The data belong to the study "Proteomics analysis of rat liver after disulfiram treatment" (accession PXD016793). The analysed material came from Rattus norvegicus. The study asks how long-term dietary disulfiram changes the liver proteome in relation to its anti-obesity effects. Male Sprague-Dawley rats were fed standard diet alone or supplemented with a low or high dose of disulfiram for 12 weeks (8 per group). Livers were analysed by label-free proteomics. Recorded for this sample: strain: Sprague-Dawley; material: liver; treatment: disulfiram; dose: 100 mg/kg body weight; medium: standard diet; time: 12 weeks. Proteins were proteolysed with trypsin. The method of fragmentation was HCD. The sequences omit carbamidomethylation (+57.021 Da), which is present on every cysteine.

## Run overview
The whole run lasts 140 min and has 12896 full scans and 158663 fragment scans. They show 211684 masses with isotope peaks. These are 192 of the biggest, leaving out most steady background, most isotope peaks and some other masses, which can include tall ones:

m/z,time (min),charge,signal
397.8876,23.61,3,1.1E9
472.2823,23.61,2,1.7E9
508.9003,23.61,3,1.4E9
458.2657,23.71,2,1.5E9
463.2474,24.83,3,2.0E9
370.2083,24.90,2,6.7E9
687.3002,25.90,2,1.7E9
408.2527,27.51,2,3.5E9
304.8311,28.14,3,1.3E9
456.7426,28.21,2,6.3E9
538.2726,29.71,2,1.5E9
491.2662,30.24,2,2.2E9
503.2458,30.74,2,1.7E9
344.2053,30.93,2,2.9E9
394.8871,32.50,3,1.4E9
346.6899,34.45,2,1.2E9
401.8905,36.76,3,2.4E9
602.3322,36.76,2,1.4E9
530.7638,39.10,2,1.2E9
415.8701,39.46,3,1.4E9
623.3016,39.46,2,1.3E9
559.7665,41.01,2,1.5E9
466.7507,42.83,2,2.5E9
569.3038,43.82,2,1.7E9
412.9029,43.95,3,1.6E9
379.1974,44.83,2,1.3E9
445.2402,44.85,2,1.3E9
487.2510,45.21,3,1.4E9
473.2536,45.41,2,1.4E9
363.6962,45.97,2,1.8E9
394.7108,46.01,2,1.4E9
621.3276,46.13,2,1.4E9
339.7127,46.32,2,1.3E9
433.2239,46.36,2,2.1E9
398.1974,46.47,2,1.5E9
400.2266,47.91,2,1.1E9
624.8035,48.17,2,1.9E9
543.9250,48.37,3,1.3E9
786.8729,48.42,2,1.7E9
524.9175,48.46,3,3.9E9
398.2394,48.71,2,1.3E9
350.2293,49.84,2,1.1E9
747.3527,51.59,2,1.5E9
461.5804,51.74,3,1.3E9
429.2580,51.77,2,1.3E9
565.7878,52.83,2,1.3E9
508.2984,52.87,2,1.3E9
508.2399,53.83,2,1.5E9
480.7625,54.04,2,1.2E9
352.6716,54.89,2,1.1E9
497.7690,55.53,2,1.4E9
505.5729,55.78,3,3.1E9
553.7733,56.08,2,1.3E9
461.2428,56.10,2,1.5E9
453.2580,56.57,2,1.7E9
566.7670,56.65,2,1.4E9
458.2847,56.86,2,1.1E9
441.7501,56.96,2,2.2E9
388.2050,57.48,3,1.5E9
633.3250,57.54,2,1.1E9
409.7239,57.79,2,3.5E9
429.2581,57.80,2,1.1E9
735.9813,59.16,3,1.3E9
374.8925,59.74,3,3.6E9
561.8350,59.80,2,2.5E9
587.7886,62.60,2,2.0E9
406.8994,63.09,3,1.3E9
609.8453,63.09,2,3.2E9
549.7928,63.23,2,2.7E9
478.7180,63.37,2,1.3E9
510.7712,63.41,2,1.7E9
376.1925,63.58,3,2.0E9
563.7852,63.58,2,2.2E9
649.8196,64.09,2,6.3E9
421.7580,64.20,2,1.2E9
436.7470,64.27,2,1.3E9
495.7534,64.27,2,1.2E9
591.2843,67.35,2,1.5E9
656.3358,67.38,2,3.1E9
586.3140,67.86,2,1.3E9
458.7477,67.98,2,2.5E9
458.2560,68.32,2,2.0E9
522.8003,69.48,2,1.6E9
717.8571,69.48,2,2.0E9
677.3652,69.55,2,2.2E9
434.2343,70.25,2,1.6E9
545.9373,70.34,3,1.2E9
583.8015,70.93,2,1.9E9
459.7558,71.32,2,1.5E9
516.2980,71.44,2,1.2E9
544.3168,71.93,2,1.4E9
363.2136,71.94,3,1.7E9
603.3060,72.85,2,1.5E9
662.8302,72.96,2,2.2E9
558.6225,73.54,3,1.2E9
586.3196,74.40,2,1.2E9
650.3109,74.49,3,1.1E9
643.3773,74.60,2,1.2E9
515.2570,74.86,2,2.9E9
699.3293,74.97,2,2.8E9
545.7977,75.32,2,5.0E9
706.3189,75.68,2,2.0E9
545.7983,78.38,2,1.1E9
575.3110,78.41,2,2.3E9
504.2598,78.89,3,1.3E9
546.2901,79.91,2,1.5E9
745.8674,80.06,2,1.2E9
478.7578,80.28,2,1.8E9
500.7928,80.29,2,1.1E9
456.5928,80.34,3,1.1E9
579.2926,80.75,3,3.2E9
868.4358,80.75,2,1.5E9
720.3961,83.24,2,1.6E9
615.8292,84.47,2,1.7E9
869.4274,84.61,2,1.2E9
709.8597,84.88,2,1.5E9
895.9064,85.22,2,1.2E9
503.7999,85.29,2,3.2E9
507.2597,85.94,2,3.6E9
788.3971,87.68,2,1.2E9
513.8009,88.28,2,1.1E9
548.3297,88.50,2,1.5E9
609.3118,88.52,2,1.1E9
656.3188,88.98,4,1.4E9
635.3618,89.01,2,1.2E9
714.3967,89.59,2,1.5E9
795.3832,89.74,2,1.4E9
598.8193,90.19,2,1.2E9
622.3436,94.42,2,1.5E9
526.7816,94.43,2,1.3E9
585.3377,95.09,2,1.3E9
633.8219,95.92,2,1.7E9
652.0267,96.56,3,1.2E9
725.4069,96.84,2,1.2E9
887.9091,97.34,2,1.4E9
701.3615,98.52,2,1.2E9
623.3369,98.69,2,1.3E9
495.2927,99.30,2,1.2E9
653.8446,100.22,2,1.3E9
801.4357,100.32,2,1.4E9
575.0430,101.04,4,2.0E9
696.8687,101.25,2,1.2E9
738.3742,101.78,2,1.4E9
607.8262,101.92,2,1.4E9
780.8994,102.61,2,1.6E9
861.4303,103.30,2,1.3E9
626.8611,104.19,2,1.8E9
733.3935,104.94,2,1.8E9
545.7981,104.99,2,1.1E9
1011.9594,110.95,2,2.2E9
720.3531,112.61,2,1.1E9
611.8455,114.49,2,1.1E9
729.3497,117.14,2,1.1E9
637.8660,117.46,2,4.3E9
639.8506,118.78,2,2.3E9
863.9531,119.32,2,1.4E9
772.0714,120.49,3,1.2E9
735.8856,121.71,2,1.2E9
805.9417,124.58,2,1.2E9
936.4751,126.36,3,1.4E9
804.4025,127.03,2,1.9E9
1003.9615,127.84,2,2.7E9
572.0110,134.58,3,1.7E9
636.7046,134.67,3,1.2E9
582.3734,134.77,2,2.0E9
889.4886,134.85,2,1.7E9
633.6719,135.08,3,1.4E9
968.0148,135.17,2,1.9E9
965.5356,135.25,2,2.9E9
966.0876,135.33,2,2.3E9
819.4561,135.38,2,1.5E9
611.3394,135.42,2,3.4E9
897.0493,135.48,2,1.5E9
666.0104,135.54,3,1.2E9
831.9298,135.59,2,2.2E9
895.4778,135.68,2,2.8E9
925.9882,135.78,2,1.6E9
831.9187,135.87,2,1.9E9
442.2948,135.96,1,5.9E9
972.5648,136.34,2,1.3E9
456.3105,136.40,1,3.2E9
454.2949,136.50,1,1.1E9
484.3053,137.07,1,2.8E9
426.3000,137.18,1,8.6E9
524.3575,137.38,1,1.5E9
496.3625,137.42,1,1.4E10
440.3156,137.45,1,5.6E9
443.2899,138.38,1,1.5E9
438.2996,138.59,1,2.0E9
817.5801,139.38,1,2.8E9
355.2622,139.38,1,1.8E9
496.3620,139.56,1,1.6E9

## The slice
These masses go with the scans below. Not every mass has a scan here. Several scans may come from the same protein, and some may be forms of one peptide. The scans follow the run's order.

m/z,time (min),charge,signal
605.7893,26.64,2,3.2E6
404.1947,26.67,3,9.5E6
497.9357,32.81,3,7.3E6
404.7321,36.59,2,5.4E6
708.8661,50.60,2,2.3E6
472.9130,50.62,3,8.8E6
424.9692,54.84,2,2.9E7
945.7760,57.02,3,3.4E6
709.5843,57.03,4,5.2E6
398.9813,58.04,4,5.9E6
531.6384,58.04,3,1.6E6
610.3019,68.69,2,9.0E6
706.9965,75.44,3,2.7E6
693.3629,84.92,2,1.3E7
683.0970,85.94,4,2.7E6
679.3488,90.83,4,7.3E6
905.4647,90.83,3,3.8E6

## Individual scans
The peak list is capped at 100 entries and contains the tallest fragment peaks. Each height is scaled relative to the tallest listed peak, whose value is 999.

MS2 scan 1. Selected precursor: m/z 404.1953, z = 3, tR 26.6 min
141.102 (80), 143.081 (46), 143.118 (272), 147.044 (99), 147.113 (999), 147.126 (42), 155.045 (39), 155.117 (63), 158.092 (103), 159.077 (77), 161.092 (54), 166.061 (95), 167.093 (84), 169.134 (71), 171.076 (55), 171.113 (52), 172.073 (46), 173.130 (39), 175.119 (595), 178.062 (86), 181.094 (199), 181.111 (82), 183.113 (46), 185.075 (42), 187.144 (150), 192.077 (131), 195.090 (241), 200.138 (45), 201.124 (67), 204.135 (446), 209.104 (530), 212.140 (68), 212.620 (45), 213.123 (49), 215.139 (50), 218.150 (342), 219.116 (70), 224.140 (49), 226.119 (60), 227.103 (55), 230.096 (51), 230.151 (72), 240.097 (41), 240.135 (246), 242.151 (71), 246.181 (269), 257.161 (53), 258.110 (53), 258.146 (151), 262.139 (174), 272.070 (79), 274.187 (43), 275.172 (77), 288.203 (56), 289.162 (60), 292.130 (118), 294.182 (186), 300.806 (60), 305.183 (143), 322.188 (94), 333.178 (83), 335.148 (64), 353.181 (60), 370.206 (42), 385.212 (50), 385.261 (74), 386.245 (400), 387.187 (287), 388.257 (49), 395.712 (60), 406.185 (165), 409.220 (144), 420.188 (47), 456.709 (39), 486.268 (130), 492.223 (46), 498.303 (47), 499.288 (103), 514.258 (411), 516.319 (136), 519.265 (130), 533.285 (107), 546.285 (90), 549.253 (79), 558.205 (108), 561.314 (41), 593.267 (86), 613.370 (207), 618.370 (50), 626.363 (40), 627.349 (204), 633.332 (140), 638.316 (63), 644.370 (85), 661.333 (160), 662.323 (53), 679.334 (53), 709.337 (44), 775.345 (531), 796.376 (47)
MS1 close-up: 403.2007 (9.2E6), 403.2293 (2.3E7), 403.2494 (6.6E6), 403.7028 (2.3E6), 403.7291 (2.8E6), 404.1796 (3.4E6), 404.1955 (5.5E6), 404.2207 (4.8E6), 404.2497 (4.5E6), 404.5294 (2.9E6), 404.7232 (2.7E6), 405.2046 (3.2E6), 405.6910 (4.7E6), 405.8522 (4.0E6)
What each peak is: y1 +K at 147.113, y2 +A at 218.150, y3 +D at 333.178, y3²⁺ at 167.093, y5 +SE at 549.253, y7 +PE at 775.345, y8²⁺ +H at 456.709, y9²⁺ +A at 492.223, b6 at 533.285, b7 +E at 662.323, y2-NH3 at 201.124, a3 at 200.138
Top hit: GGLAHPESEDAK
Match confidence: near certain, 99%
From: MIA SH3 domain ER export factor 3 (Mia3, A0ABK0LMS4)

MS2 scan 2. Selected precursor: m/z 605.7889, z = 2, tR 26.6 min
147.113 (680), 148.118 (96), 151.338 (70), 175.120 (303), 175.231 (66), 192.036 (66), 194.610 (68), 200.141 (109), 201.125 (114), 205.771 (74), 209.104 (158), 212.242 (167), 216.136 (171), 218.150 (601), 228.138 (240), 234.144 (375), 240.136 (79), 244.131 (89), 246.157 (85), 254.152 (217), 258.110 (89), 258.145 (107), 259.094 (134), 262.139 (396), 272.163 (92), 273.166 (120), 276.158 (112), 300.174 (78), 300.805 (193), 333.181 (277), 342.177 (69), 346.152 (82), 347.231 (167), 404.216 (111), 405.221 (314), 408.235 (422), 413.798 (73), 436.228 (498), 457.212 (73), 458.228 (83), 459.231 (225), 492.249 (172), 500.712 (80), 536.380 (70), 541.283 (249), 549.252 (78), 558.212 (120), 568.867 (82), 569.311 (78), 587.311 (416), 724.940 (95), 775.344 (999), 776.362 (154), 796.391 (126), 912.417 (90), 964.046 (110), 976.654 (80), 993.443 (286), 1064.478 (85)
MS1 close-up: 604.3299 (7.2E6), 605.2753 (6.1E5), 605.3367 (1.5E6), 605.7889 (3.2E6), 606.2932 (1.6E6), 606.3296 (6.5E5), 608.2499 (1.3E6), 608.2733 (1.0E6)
Same neutral mass as scan 1, in a different charge state and at about the same time. Shared peaks include that scan's y1, y2, y3, y5 and y7.
What each peak is: y1 +K at 147.113, y2 +A at 218.150, y3 +D at 333.181, y5 +SE at 549.252, y7 +PE at 775.344, y8 +H at 912.417, b3 +GGL at 228.138, b5 +AH at 436.228, b10 at 993.443, b11 +A at 1064.478, y2-NH3 at 201.125, b6-H2O²⁺ at 258.145, a3 at 200.141, a5 at 408.235, int PESED at 558.212, y1 M+1 at 148.118
Top hit: GGLAHPESEDAK
Match confidence: near certain, 99%
From: MIA SH3 domain ER export factor 3 (Mia3, A0ABK0LMS4)

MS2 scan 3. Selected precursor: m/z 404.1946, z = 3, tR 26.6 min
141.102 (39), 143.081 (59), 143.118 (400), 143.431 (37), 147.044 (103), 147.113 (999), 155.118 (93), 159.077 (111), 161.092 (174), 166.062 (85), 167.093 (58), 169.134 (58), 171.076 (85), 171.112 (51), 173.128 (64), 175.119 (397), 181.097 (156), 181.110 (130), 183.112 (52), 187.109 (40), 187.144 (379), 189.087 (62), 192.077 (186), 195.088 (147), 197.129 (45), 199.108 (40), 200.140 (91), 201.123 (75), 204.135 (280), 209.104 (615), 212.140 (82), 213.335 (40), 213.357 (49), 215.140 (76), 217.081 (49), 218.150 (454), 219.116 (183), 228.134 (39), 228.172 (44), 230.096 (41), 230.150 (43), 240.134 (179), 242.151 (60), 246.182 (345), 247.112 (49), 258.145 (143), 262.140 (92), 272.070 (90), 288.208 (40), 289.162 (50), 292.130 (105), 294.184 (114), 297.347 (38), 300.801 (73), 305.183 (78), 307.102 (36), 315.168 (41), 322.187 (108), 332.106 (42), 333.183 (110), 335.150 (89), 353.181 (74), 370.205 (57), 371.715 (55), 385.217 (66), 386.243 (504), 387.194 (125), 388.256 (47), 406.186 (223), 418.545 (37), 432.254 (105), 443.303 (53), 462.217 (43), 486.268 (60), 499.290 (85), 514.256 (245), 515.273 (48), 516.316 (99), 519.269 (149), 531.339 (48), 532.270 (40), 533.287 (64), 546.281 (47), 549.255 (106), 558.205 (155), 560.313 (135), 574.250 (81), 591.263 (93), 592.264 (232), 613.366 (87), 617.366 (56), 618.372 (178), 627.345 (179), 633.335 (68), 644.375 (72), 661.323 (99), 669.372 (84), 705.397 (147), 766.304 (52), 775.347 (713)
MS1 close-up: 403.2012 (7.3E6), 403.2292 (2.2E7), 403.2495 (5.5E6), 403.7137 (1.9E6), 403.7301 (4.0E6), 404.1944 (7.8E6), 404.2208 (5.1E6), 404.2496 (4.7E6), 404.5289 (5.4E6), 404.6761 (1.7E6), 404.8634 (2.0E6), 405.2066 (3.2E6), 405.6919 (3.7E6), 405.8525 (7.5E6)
The same neutral mass as scan 2, in a different charge state and at about the same time. The peaks in common include that scan's b3, y1, y2, y3, y5 and y7.
What each peak is: y1 +K at 147.113, y2 +A at 218.150, y3 +D at 333.183, y3²⁺ at 167.093, y4 +E at 462.217, y5 +S at 549.255, y7 +PE at 775.347, b3 +GGL at 228.134, b6 +AHP at 533.287, y2-NH3 at 201.123, y3-H2O at 315.168, b6-H2O at 515.273, b6-H2O²⁺ at 258.145, a3 at 200.140, int GLA at 242.151, int LAH at 322.187, int PESED at 558.205
Top hit: GGLAHPESEDAK
Match confidence: near certain, 99%
From: MIA SH3 domain ER export factor 3 (Mia3, A0ABK0LMS4)

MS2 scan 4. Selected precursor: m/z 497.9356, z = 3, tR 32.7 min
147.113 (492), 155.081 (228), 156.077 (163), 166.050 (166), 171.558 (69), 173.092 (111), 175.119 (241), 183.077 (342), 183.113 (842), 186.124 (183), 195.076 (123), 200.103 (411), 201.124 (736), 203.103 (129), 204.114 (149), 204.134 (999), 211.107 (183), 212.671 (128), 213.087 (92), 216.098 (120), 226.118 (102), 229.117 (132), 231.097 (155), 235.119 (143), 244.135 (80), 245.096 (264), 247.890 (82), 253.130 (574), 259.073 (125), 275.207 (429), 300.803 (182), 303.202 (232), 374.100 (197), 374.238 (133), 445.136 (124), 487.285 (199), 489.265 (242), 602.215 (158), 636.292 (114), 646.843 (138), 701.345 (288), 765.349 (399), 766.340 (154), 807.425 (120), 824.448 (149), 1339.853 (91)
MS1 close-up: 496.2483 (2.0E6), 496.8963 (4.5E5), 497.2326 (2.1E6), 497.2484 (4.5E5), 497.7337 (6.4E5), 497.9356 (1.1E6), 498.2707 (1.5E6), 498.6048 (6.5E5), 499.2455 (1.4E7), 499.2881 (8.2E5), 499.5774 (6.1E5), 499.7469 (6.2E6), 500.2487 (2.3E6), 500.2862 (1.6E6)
What each peak is: y1 +K at 147.113, y2 +K at 275.207, y4 +PD at 487.285, y7 +HSL at 824.448, y12²⁺ at 646.843, b2 +AQ at 200.103, y7-NH3 at 807.425, b2-NH3 at 183.077
Top hit: AQGPSQVHSLPDKK
Match confidence: likely, 75%
From: MIA SH3 domain ER export factor 3 (Mia3, A0ABK0LMS4), if the peptide is right

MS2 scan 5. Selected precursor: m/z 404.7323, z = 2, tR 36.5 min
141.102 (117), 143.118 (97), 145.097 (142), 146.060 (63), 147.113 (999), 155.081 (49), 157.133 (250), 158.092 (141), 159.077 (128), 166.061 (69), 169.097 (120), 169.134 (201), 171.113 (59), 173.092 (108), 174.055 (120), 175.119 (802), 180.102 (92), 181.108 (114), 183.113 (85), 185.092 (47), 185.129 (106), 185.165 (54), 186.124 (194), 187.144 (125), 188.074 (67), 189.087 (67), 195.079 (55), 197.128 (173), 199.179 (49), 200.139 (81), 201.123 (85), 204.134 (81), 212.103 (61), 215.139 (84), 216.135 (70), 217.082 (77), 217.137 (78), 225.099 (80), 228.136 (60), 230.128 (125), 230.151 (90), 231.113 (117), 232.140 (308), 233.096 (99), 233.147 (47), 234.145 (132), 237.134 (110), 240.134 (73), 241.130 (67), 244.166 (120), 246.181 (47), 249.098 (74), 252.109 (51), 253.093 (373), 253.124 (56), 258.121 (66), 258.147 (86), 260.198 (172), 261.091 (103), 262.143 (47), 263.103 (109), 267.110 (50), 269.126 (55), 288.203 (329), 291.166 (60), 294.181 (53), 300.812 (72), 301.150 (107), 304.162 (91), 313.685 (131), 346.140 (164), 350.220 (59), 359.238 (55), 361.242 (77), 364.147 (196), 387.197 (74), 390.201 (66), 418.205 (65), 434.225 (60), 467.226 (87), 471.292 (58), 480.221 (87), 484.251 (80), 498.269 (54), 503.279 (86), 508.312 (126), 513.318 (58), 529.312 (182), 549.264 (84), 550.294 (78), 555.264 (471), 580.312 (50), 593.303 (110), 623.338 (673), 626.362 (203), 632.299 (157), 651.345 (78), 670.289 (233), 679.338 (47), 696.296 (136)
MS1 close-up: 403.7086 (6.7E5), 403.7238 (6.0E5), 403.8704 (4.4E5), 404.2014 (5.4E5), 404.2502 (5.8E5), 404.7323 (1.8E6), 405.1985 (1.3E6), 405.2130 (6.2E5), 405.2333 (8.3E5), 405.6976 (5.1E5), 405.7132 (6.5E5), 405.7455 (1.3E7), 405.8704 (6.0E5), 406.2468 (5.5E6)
What each peak is: y1 +K at 147.113, y2 +L at 260.198, y3 +T at 361.242, y4 +F at 508.312, y5 +D at 623.338, b2 +GK at 186.124, b3 +D at 301.150, b5 +FT at 549.264, b2-NH3 at 169.097
Top hit: GKDFTLK
Match confidence: very likely, 95%
From: MIA SH3 domain ER export factor 3 (Mia3, A0ABK0LMS4)

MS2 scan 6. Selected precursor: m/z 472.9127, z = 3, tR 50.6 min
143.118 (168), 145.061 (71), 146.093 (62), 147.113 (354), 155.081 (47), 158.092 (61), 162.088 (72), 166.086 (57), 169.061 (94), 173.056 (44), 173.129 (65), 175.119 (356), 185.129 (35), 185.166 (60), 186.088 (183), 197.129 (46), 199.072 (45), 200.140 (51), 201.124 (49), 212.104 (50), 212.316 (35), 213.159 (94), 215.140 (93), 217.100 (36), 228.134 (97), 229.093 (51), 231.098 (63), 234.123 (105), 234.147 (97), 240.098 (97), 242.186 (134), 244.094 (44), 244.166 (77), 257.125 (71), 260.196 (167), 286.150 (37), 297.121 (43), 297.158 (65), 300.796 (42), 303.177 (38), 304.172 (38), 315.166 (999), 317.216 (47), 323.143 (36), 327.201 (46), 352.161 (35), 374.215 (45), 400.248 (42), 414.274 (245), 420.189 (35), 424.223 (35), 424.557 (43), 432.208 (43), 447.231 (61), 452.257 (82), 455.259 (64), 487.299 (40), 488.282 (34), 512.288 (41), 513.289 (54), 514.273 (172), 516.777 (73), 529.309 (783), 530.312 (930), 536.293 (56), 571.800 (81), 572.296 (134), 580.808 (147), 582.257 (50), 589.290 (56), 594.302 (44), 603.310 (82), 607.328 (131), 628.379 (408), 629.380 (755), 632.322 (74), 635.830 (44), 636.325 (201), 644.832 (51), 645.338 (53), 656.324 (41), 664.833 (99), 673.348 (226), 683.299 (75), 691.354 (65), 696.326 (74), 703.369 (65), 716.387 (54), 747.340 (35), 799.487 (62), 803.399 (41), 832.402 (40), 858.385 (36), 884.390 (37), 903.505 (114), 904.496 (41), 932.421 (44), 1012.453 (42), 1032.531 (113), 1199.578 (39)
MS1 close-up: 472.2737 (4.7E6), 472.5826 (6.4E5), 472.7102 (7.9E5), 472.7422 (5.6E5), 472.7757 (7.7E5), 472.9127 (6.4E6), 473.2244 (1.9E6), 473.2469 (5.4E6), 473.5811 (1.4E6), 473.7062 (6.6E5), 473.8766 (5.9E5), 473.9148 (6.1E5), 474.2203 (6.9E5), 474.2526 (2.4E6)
What each peak is: y1 +K at 147.113, y2 +L at 260.196, y3 +G at 317.216, y4 +P at 414.274, y8 at 903.505, y8²⁺ at 452.257, y9²⁺ +E at 516.777, y10²⁺ +Q at 580.808, y11²⁺ +Q at 644.832, y12²⁺ +G at 673.348, b3 +AGQ at 257.125, y2-H2O at 242.186, y10-H2O²⁺ at 571.800, y10-NH3²⁺ at 572.296, y11-H2O²⁺ at 635.830, y11-NH3²⁺ at 636.325, y12-NH3²⁺ at 664.833, b3-NH3 at 240.098, y11²⁺ M+1 at 645.338
Top hit: AGQQEGFREPGLK
Match confidence: near certain, 99%
From: MIA SH3 domain ER export factor 3 (Mia3, A0ABK0LMS4)

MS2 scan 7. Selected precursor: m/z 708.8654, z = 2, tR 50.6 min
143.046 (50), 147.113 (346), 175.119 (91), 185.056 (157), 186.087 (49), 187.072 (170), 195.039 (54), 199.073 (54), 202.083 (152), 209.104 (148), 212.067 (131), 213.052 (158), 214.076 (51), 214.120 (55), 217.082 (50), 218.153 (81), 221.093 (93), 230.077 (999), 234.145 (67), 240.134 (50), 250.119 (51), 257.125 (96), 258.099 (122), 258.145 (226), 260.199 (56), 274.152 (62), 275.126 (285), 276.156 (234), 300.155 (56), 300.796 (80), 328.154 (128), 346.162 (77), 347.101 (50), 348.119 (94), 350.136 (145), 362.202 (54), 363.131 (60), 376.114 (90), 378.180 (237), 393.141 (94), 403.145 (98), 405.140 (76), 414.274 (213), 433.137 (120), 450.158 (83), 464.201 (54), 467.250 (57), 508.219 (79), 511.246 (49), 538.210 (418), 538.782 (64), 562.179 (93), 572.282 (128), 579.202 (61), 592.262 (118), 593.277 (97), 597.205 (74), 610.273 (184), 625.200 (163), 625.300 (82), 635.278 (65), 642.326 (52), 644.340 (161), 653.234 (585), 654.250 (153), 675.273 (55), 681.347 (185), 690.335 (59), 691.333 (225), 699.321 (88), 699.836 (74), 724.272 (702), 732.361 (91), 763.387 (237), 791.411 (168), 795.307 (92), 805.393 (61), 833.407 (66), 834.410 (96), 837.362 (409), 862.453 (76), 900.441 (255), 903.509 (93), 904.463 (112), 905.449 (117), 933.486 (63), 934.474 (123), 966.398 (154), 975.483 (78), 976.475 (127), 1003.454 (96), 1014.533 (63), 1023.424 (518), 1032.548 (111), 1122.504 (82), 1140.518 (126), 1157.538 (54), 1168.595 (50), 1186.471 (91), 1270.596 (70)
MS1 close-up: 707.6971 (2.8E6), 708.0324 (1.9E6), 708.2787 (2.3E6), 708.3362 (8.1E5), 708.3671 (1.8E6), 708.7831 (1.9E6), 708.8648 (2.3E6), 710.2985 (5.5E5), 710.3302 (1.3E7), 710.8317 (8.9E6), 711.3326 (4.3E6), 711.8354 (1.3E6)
The same neutral mass as scan 6, at another charge and at about the same time. The peaks in common include that scan's b3, y1, y2, y4 and y8.
What each peak is: y1 +K at 147.113, y2 +L at 260.199, y4 +PG at 414.274, y8 at 903.509, y9 +E at 1032.548, b3 +AGQ at 257.125, b9 at 1003.454, b11 +PG at 1157.538, y9-H2O at 1014.533, b11-NH3 at 1140.518
Top hit: AGQQEGFREPGLK
Match confidence: very likely, 90%
From: MIA SH3 domain ER export factor 3 (Mia3, A0ABK0LMS4)
Probably mixed in: DNYGELADCCAK (2+, m/z 708.28): y2 at 218.153, b2 at 230.077, y3 at 378.180, b3 at 393.141, y4 at 538.210, b5 at 579.202, y6 at 724.272, y7 at 837.362, y8 at 966.398, y9 at 1023.424

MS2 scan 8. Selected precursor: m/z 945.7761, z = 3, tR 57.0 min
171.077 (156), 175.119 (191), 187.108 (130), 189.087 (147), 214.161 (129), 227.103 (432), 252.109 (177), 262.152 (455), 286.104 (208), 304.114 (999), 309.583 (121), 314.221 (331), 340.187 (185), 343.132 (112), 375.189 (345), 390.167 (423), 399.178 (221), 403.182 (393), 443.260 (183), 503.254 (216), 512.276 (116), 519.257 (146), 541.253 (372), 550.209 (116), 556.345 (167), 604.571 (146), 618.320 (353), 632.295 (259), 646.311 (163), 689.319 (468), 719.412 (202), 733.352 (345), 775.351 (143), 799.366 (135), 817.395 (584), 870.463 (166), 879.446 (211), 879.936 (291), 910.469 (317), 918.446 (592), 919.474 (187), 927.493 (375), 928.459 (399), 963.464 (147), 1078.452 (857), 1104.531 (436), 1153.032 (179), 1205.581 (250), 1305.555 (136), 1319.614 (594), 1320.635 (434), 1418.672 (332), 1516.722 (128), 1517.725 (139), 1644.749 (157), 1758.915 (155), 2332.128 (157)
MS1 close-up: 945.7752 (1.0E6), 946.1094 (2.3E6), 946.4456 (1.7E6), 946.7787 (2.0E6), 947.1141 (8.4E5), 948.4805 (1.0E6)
What each peak is: y1 +R at 175.119, y2 +S at 262.152, y4 +QE at 519.257, y5 +V at 618.320, y6 +D at 733.352, y8 +GK at 918.446, y10 +GE at 1104.531, y11 +T at 1205.581, y12 +N at 1319.614, y13 +V at 1418.672, y16²⁺ +PEL at 879.446, y21²⁺ at 1153.032, b2 +TS at 189.087, b3 +D at 304.114, b4 +V at 403.182, b6 +KD at 646.311, b10 at 1078.452, b14 at 1516.722, b2-H2O at 171.077, b3-H2O at 286.104, a4 at 375.189, int PE at 227.103, int PEL at 340.187, b14 M+1 at 1517.725
Top hit: TSDVKDSETDPELVNTGEGKDVQESR
Match confidence: near certain, 99%
From: MIA SH3 domain ER export factor 3 (Mia3, A0ABK0LMS4)

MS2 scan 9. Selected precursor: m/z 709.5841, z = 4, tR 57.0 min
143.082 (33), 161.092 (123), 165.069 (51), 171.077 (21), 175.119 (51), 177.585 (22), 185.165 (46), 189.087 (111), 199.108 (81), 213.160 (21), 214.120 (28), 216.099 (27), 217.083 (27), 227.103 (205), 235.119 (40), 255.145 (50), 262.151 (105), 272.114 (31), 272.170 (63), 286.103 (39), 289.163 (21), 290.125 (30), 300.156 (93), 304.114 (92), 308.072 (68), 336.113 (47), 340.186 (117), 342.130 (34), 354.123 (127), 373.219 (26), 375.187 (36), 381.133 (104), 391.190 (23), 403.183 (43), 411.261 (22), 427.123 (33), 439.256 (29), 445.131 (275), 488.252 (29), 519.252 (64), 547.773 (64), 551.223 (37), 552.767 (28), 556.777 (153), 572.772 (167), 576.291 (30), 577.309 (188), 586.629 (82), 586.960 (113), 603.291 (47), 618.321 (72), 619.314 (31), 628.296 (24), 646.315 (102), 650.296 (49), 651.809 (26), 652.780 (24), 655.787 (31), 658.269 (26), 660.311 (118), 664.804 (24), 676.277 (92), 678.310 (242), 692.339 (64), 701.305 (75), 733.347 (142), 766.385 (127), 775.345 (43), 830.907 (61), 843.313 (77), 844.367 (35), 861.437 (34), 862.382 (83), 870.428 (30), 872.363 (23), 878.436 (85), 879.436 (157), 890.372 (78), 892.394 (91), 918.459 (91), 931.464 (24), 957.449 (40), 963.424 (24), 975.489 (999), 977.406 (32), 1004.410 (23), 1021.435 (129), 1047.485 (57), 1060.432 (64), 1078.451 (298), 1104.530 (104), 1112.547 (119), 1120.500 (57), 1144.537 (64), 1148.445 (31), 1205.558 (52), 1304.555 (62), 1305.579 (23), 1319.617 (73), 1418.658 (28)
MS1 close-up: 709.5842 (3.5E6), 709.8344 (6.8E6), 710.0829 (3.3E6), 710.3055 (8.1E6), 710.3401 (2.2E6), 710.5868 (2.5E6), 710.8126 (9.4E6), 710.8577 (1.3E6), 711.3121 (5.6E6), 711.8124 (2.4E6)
The same neutral mass as scan 8, at another charge and at about the same time. The peaks in common include that scan's y2, y4, y5, y8, y10, y11, y12 and y16²⁺.
What each peak is: y1 +R at 175.119, y2 +S at 262.151, y3 +E at 391.190, y4 +Q at 519.252, y5 +V at 618.321, y7 +KD at 861.437, y8 +G at 918.459, y10 +GE at 1104.530, y10²⁺ at 552.767, y11 +T at 1205.558, y11²⁺ at 603.291, y12 +N at 1319.617, y12²⁺ at 660.311, y14²⁺ +LV at 766.385, y15²⁺ +E at 830.907, y16²⁺ +P at 879.436, y16³⁺ at 586.629, b2 +TS at 189.087, b3 +D at 304.114, b4 +V at 403.183, b7 +KDS at 733.347, b8 +E at 862.382, b9 +T at 963.424, b10 +D at 1078.451, b12 +PE at 1304.555, b12²⁺ at 652.780, y12-NH3²⁺ at 651.809, y16-H2O²⁺ at 870.428, b2-H2O at 171.077, b3-H2O at 286.103, b6-H2O at 628.296, b8-H2O at 844.367, b10-H2O at 1060.432, a2 at 161.092, a4 at 375.187, int PEL at 340.186, int DPE at 342.130, int PELV at 439.256, y16³⁺ M+1 at 586.960
Top hit: TSDVKDSETDPELVNTGEGKDVQESR
Match confidence: near certain, 98%
From: MIA SH3 domain ER export factor 3 (Mia3, A0ABK0LMS4)
Probably mixed in: M[Oxidation]CHPSVDGFTPR (2+, m/z 710.31): y2 at 272.170, b2 at 308.072, y3 at 373.219, b3 at 445.131, y5 at 577.309, y6 at 692.339, b7 at 843.313, y8 at 878.436, y9 at 975.489, y10 at 1112.547, b10 at 1148.445

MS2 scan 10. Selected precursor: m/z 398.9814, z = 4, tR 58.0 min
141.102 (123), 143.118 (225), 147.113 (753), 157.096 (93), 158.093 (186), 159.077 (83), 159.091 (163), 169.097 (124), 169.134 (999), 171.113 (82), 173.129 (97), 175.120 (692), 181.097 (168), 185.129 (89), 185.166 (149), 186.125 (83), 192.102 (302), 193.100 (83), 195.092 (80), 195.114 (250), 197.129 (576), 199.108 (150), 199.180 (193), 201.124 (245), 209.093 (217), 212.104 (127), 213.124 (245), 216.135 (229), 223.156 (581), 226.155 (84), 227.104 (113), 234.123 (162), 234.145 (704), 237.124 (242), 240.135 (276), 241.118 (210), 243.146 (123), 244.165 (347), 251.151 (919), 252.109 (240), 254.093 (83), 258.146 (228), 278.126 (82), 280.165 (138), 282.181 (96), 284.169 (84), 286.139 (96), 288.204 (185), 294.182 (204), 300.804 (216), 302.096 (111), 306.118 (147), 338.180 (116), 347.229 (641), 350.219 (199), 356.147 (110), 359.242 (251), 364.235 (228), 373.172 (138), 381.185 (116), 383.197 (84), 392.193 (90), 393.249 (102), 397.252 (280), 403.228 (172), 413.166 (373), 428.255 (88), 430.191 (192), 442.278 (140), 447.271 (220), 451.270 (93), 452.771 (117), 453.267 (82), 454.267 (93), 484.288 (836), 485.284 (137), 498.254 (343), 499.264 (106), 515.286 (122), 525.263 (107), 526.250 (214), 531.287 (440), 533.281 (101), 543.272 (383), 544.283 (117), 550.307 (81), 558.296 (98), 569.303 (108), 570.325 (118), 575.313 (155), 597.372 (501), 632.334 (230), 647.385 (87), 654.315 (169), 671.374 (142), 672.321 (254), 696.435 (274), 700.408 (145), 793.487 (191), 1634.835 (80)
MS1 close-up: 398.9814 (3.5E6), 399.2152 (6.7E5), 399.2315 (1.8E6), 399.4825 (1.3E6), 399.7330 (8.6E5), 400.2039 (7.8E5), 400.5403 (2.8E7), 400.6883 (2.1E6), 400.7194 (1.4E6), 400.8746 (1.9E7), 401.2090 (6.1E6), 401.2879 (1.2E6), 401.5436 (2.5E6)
What each peak is: y1 +K at 147.113, y2 +S at 234.145, y3 +I at 347.229, y4 +H at 484.288, y5 +I at 597.372, y6 +V at 696.435, y7 +P at 793.487, y7²⁺ at 397.252, b2 +KE at 258.146, b3 +N[Deamidated] at 373.172, b4 +G at 430.191, b5 +L at 543.272, b6 +K at 671.374, y2-H2O at 216.135, y8-H2O²⁺ at 452.771, y8-NH3²⁺ at 453.267, b2-H2O at 240.135, b2-NH3 at 241.118, b3-NH3 at 356.147, b4-NH3 at 413.166, b5-H2O at 525.263, b5-NH3 at 526.250, b7-NH3²⁺ at 392.193, int N[Deamidated]GL at 286.139, int EN[Deamidated]G at 302.096, int HIS at 338.180, int VIH at 350.219, int IHI at 364.235, int PVIH at 447.271, int KEPV at 454.267, int PVIHIS at 647.385
Top hit: KEN[Deamidated]GLKEPVIHISK
Match confidence: near certain, 99%
From: MIA SH3 domain ER export factor 3 (Mia3, A0ABK0LMS4)

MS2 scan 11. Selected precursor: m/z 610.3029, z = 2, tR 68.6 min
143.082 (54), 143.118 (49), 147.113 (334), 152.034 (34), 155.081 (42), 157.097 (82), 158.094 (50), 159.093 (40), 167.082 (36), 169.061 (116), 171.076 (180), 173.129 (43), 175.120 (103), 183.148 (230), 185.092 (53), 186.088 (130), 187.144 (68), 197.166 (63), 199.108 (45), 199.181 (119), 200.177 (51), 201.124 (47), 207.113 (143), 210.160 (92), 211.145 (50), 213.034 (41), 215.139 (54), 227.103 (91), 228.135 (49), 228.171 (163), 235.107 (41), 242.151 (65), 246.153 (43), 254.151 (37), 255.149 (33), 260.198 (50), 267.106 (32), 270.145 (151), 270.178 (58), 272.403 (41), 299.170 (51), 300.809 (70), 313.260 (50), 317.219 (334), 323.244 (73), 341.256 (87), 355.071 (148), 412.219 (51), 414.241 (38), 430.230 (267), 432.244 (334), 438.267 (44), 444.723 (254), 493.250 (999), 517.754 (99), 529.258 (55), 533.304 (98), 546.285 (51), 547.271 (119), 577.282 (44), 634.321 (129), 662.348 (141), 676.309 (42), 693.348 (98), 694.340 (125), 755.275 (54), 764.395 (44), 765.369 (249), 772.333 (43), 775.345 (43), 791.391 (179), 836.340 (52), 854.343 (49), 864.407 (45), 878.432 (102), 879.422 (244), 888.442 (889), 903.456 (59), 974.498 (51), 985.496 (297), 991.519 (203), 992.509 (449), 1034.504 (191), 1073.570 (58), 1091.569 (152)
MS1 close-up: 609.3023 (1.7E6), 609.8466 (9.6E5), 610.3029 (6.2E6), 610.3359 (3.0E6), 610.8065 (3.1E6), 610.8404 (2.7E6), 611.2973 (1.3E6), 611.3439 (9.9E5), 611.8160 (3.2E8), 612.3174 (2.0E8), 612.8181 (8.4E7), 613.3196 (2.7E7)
What each peak is: y1 +R at 175.120, y5 at 533.304, y6 +E at 662.348, y7 +E at 791.391, y8 +P at 888.442, y8²⁺ at 444.723, y9 +P at 985.496, y9²⁺ at 493.250, b2 +FS at 235.107, y1-NH3 at 158.094, y4-H2O at 414.241, a2 at 207.113
Top hit: FSPPEETGLSR
Match confidence: near certain, 99%
From: MIA SH3 domain ER export factor 3 (Mia3, A0ABK0LMS4)
Probably mixed in: KVINAFDDGLK (2+, m/z 610.34): y1 at 147.113, b2 at 228.171, y2 at 260.198, y3 at 317.219, b3 at 341.256, y4 at 432.244, y5 at 547.271, y6 at 694.340, y8 at 879.422, b8 at 903.456, y9 at 992.509, b10 at 1073.570, y10 at 1091.569

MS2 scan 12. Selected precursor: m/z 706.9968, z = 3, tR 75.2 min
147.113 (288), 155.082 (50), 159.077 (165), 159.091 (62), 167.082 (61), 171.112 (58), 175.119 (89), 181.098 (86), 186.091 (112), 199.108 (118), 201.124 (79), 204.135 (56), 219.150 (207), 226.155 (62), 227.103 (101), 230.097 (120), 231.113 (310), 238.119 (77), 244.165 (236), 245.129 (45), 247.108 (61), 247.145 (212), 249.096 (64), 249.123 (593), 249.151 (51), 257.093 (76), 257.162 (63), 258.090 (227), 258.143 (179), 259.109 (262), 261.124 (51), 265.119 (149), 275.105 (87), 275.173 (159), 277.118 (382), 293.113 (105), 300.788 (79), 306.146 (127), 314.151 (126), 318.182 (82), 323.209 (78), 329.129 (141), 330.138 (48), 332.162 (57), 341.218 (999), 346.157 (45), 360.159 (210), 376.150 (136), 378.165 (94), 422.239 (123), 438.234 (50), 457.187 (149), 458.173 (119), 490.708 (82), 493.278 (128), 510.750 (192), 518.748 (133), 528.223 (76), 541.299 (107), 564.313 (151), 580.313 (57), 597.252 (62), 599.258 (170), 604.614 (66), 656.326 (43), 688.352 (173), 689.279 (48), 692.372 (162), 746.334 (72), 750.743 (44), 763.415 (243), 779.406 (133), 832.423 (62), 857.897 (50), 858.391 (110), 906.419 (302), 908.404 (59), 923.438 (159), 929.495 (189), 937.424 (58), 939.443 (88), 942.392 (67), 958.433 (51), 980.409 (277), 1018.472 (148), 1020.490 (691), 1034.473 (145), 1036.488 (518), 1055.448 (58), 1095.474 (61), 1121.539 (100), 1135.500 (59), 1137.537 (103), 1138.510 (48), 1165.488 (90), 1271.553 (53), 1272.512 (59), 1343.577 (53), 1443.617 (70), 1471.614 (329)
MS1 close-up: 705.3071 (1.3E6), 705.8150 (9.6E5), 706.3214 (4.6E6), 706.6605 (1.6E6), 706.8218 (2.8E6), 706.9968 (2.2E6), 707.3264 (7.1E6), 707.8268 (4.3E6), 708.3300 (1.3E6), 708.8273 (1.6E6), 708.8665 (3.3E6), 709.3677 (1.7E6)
What each peak is: y1 +K at 147.113, y2 +P at 244.165, y3 +P at 341.218, y3²⁺ at 171.112, y5 +AE at 541.299, y6 +D at 656.326, y15²⁺ at 857.897, y16²⁺ +P at 906.419, y16³⁺ at 604.614, b2 +TG at 159.077, b3 +F at 306.146, b17²⁺ at 937.424, y2-H2O at 226.155, y3-H2O at 323.209, b12-NH3 at 1343.577, b13-H2O at 1443.617, y15²⁺ M+1 at 858.391
Top hit: TGFPEEEGREDLTDAEPPK via the M+2 peak
Match confidence: very likely, 90%
From: MIA SH3 domain ER export factor 3 (Mia3, A0ABK0LMS4)

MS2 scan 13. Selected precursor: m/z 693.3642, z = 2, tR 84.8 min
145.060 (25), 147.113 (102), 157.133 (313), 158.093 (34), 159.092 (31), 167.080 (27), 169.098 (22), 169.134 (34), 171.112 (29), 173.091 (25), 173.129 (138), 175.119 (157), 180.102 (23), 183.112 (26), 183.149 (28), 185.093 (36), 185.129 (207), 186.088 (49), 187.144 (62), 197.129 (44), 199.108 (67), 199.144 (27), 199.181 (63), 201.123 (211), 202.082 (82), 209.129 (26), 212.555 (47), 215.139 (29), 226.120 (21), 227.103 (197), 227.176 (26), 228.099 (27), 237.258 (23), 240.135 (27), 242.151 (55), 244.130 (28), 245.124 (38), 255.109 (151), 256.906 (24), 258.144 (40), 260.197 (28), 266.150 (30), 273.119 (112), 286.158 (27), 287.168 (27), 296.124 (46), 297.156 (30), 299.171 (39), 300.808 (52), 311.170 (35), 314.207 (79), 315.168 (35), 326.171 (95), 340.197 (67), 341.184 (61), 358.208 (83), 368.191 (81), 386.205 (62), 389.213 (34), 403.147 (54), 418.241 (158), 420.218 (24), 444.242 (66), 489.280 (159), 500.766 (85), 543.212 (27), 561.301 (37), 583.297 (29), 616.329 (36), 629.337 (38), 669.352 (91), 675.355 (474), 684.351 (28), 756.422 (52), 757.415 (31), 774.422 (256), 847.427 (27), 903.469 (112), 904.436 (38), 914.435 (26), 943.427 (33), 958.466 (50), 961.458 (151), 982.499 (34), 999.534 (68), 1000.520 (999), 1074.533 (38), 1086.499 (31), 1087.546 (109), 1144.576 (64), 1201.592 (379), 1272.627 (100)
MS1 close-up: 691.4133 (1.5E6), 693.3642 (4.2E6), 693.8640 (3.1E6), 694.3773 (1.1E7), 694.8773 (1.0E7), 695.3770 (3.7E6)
What each peak is: y1 +R at 175.119, y4 +GSV at 418.241, y5 +A at 489.280, y6 +W at 675.355, y7 +V at 774.422, y8 +E at 903.469, y9 +P at 1000.520, y9²⁺ at 500.766, y10 +S at 1087.546, y11 +G at 1144.576, y12 +G at 1201.592, y13 +A at 1272.627, b2 +LA at 185.129, b3 +G at 242.151, b4 +G at 299.171, b5 +S at 386.205, y1-NH3 at 158.093, y7-H2O at 756.422, y9-H2O at 982.499, b5-H2O at 368.191, a2 at 157.133, a5 at 358.208, prec-H2O²⁺ at 684.351, int GS at 145.060, int SP-H2O at 167.080, int SP at 185.093, int AGG at 186.088, int PE-CO at 199.108, int GGS at 202.082, int GSV-H2O at 226.120, int PE at 227.103, int GSV at 244.130, int AGGS at 273.119, int AGSV at 315.168, int PEV at 326.171, imm(W) at 159.092
Top hit: LAGGSPEVWAGSVR
Match confidence: near certain, 99%
From: MIA SH3 domain ER export factor 3 (Mia3, A0ABK0LMS4)

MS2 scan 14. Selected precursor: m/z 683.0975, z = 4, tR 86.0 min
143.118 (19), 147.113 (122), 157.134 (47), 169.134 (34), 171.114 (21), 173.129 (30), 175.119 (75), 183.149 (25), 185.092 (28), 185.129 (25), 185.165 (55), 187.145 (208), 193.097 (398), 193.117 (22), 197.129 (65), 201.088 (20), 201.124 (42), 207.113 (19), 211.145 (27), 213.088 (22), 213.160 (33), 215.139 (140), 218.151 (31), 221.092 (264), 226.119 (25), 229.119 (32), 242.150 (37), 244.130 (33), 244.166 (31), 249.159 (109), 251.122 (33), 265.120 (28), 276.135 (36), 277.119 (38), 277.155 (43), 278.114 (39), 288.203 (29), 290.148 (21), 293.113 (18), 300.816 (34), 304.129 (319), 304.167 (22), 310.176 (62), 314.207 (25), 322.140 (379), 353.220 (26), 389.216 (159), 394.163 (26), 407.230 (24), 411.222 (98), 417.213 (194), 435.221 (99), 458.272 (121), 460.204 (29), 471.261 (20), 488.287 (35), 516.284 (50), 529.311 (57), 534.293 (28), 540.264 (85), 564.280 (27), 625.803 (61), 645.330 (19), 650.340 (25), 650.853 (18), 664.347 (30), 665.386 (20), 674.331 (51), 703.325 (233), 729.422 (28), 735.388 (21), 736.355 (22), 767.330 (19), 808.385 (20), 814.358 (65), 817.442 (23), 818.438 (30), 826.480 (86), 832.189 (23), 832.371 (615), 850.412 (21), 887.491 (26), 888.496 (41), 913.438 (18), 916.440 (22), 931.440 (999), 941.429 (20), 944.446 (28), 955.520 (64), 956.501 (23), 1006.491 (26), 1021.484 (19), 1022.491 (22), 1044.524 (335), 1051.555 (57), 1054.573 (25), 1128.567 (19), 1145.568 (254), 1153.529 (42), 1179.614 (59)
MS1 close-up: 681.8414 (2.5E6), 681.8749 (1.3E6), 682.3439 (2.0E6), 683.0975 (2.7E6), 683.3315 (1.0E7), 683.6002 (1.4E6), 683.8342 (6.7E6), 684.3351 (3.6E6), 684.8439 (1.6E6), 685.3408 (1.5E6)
What each peak is: y1 +R at 175.119, y2 +I at 288.203, y4 +P[Oxidation]G at 458.272, y5 +A at 529.311, y7 +SL at 729.422, y8 +P at 826.480, y9 +E at 955.520, b2 +YL at 277.155, b6 at 736.355, a2 at 249.159
Top hit: YLTDKDPNLNEEDKVEPSLAP[Oxidation]GIR
Match confidence: toss-up, 40%
From: MIA SH3 domain ER export factor 3 (Mia3, A0ABK0LMS4), if the peptide is right

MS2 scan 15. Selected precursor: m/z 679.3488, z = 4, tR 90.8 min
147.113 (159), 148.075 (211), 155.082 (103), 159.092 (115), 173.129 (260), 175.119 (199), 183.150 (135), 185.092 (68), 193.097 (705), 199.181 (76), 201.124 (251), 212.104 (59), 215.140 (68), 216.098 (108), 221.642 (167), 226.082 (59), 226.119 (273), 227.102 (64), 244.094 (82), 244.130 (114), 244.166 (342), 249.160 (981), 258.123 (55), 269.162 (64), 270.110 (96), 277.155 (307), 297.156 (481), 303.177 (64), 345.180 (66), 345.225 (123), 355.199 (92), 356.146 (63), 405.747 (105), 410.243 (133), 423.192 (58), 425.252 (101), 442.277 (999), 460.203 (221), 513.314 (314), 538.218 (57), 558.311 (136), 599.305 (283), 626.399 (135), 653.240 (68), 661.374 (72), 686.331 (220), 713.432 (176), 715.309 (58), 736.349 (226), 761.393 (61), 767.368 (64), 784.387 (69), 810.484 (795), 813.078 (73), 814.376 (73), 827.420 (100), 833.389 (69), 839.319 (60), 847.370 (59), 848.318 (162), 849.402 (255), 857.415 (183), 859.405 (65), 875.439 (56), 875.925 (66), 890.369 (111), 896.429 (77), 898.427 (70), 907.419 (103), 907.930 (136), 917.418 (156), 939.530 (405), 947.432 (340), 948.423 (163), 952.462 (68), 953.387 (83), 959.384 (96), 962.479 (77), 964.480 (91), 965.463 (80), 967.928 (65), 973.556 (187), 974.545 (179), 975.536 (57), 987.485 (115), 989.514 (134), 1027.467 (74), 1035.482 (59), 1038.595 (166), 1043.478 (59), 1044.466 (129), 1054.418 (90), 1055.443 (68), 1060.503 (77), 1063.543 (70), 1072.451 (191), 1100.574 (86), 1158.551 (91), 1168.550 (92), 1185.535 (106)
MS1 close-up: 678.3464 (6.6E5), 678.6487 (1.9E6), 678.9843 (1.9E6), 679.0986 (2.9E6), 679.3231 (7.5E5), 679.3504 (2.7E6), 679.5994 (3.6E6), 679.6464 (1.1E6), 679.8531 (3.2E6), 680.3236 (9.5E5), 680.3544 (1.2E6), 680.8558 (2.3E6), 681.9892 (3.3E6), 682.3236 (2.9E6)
What each peak is: y1 +R at 175.119, y3 +GI at 345.225, y4 +P at 442.277, y4²⁺ at 221.642, y5 +A at 513.314, y6 +L at 626.399, y7 +S at 713.432, y8 +P at 810.484, y8²⁺ at 405.747, y9 +E at 939.530, y10 +V at 1038.595, y15²⁺ at 827.420, y18²⁺ +PNL at 989.514, y22³⁺ at 813.078, b2 +YL at 277.155, b6 at 736.349, y4-NH3 at 425.252, y14-H2O²⁺ at 761.393, b18-H2O²⁺ at 1035.482, a2 at 249.160, int APG at 226.119, int TDKD at 460.203
Top hit: YLTDKDPNLNEEDKVEPSLAPGIR via the M+1 peak
Match confidence: near certain, 99%
From: MIA SH3 domain ER export factor 3 (Mia3, A0ABK0LMS4)

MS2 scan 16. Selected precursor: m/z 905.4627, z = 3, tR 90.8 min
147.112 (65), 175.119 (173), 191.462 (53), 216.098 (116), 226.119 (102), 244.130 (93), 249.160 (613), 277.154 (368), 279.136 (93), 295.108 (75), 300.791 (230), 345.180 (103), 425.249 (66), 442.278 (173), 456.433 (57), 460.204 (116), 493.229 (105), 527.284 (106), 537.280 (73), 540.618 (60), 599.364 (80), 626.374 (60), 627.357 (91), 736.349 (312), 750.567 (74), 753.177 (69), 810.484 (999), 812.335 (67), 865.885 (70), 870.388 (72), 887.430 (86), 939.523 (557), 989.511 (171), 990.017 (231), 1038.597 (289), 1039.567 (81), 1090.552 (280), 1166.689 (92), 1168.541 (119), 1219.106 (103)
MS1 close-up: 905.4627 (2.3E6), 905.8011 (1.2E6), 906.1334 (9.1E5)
What each peak is: y1 +R at 175.119, y4 +PGI at 442.278, y8 at 810.484, y9 +E at 939.523, y10 +V at 1038.597, y11 +K at 1166.689, y18²⁺ at 989.511, y22²⁺ at 1219.106, b2 +YL at 277.154, b4 +TD at 493.229, b6 +KD at 736.349, y4-NH3 at 425.249, a2 at 249.160, int APG at 226.119, int DK at 244.130, int TDKD at 460.204, y18²⁺ M+1 at 990.017
Top hit: YLTDKDPNLNEEDKVEPSLAPGIR via the M+1 peak
Match confidence: very likely, 90%
From: MIA SH3 domain ER export factor 3 (Mia3, A0ABK0LMS4)

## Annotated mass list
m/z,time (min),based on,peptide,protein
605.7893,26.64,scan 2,GGLAHPESEDAK,Mia3
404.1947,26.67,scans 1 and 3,GGLAHPESEDAK,Mia3
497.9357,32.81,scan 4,AQGPSQVHSLPDKK (uncertain),"Mia3, if the peptide is right"
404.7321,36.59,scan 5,GKDFTLK,Mia3
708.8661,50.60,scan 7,AGQQEGFREPGLK,Mia3
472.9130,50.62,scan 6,AGQQEGFREPGLK,Mia3
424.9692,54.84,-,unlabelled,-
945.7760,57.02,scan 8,TSDVKDSETDPELVNTGEGKDVQESR,Mia3
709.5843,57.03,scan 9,TSDVKDSETDPELVNTGEGKDVQESR,Mia3
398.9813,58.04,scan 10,KEN[Deamidated]GLKEPVIHISK,Mia3
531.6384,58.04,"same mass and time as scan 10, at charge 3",KEN[Deamidated]GLKEPVIHISK,Mia3
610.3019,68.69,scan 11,FSPPEETGLSR,Mia3
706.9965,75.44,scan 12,TGFPEEEGREDLTDAEPPK via the M+2 peak,Mia3
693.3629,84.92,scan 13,LAGGSPEVWAGSVR,Mia3
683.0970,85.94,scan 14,YLTDKDPNLNEEDKVEPSLAP[Oxidation]GIR (only a guess),"Mia3, if the peptide is right"
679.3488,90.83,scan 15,YLTDKDPNLNEEDKVEPSLAPGIR via the M+1 peak,Mia3
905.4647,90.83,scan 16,YLTDKDPNLNEEDKVEPSLAPGIR via the M+1 peak,Mia3

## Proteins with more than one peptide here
- Scans 1, 2, 3, 5, 6, 7, 8, 9, 10, 11, 12, 13, 15 and 16: 9 peptides of MIA SH3 domain ER export factor 3 (Mia3, A0ABK0LMS4). These scans cover residues 78-91, 346-369, 441-478, 501-507, 513-526, 594-606, 613-623 and 656-674 of its 1968 residues. Scans 4 and 14 may belong here too.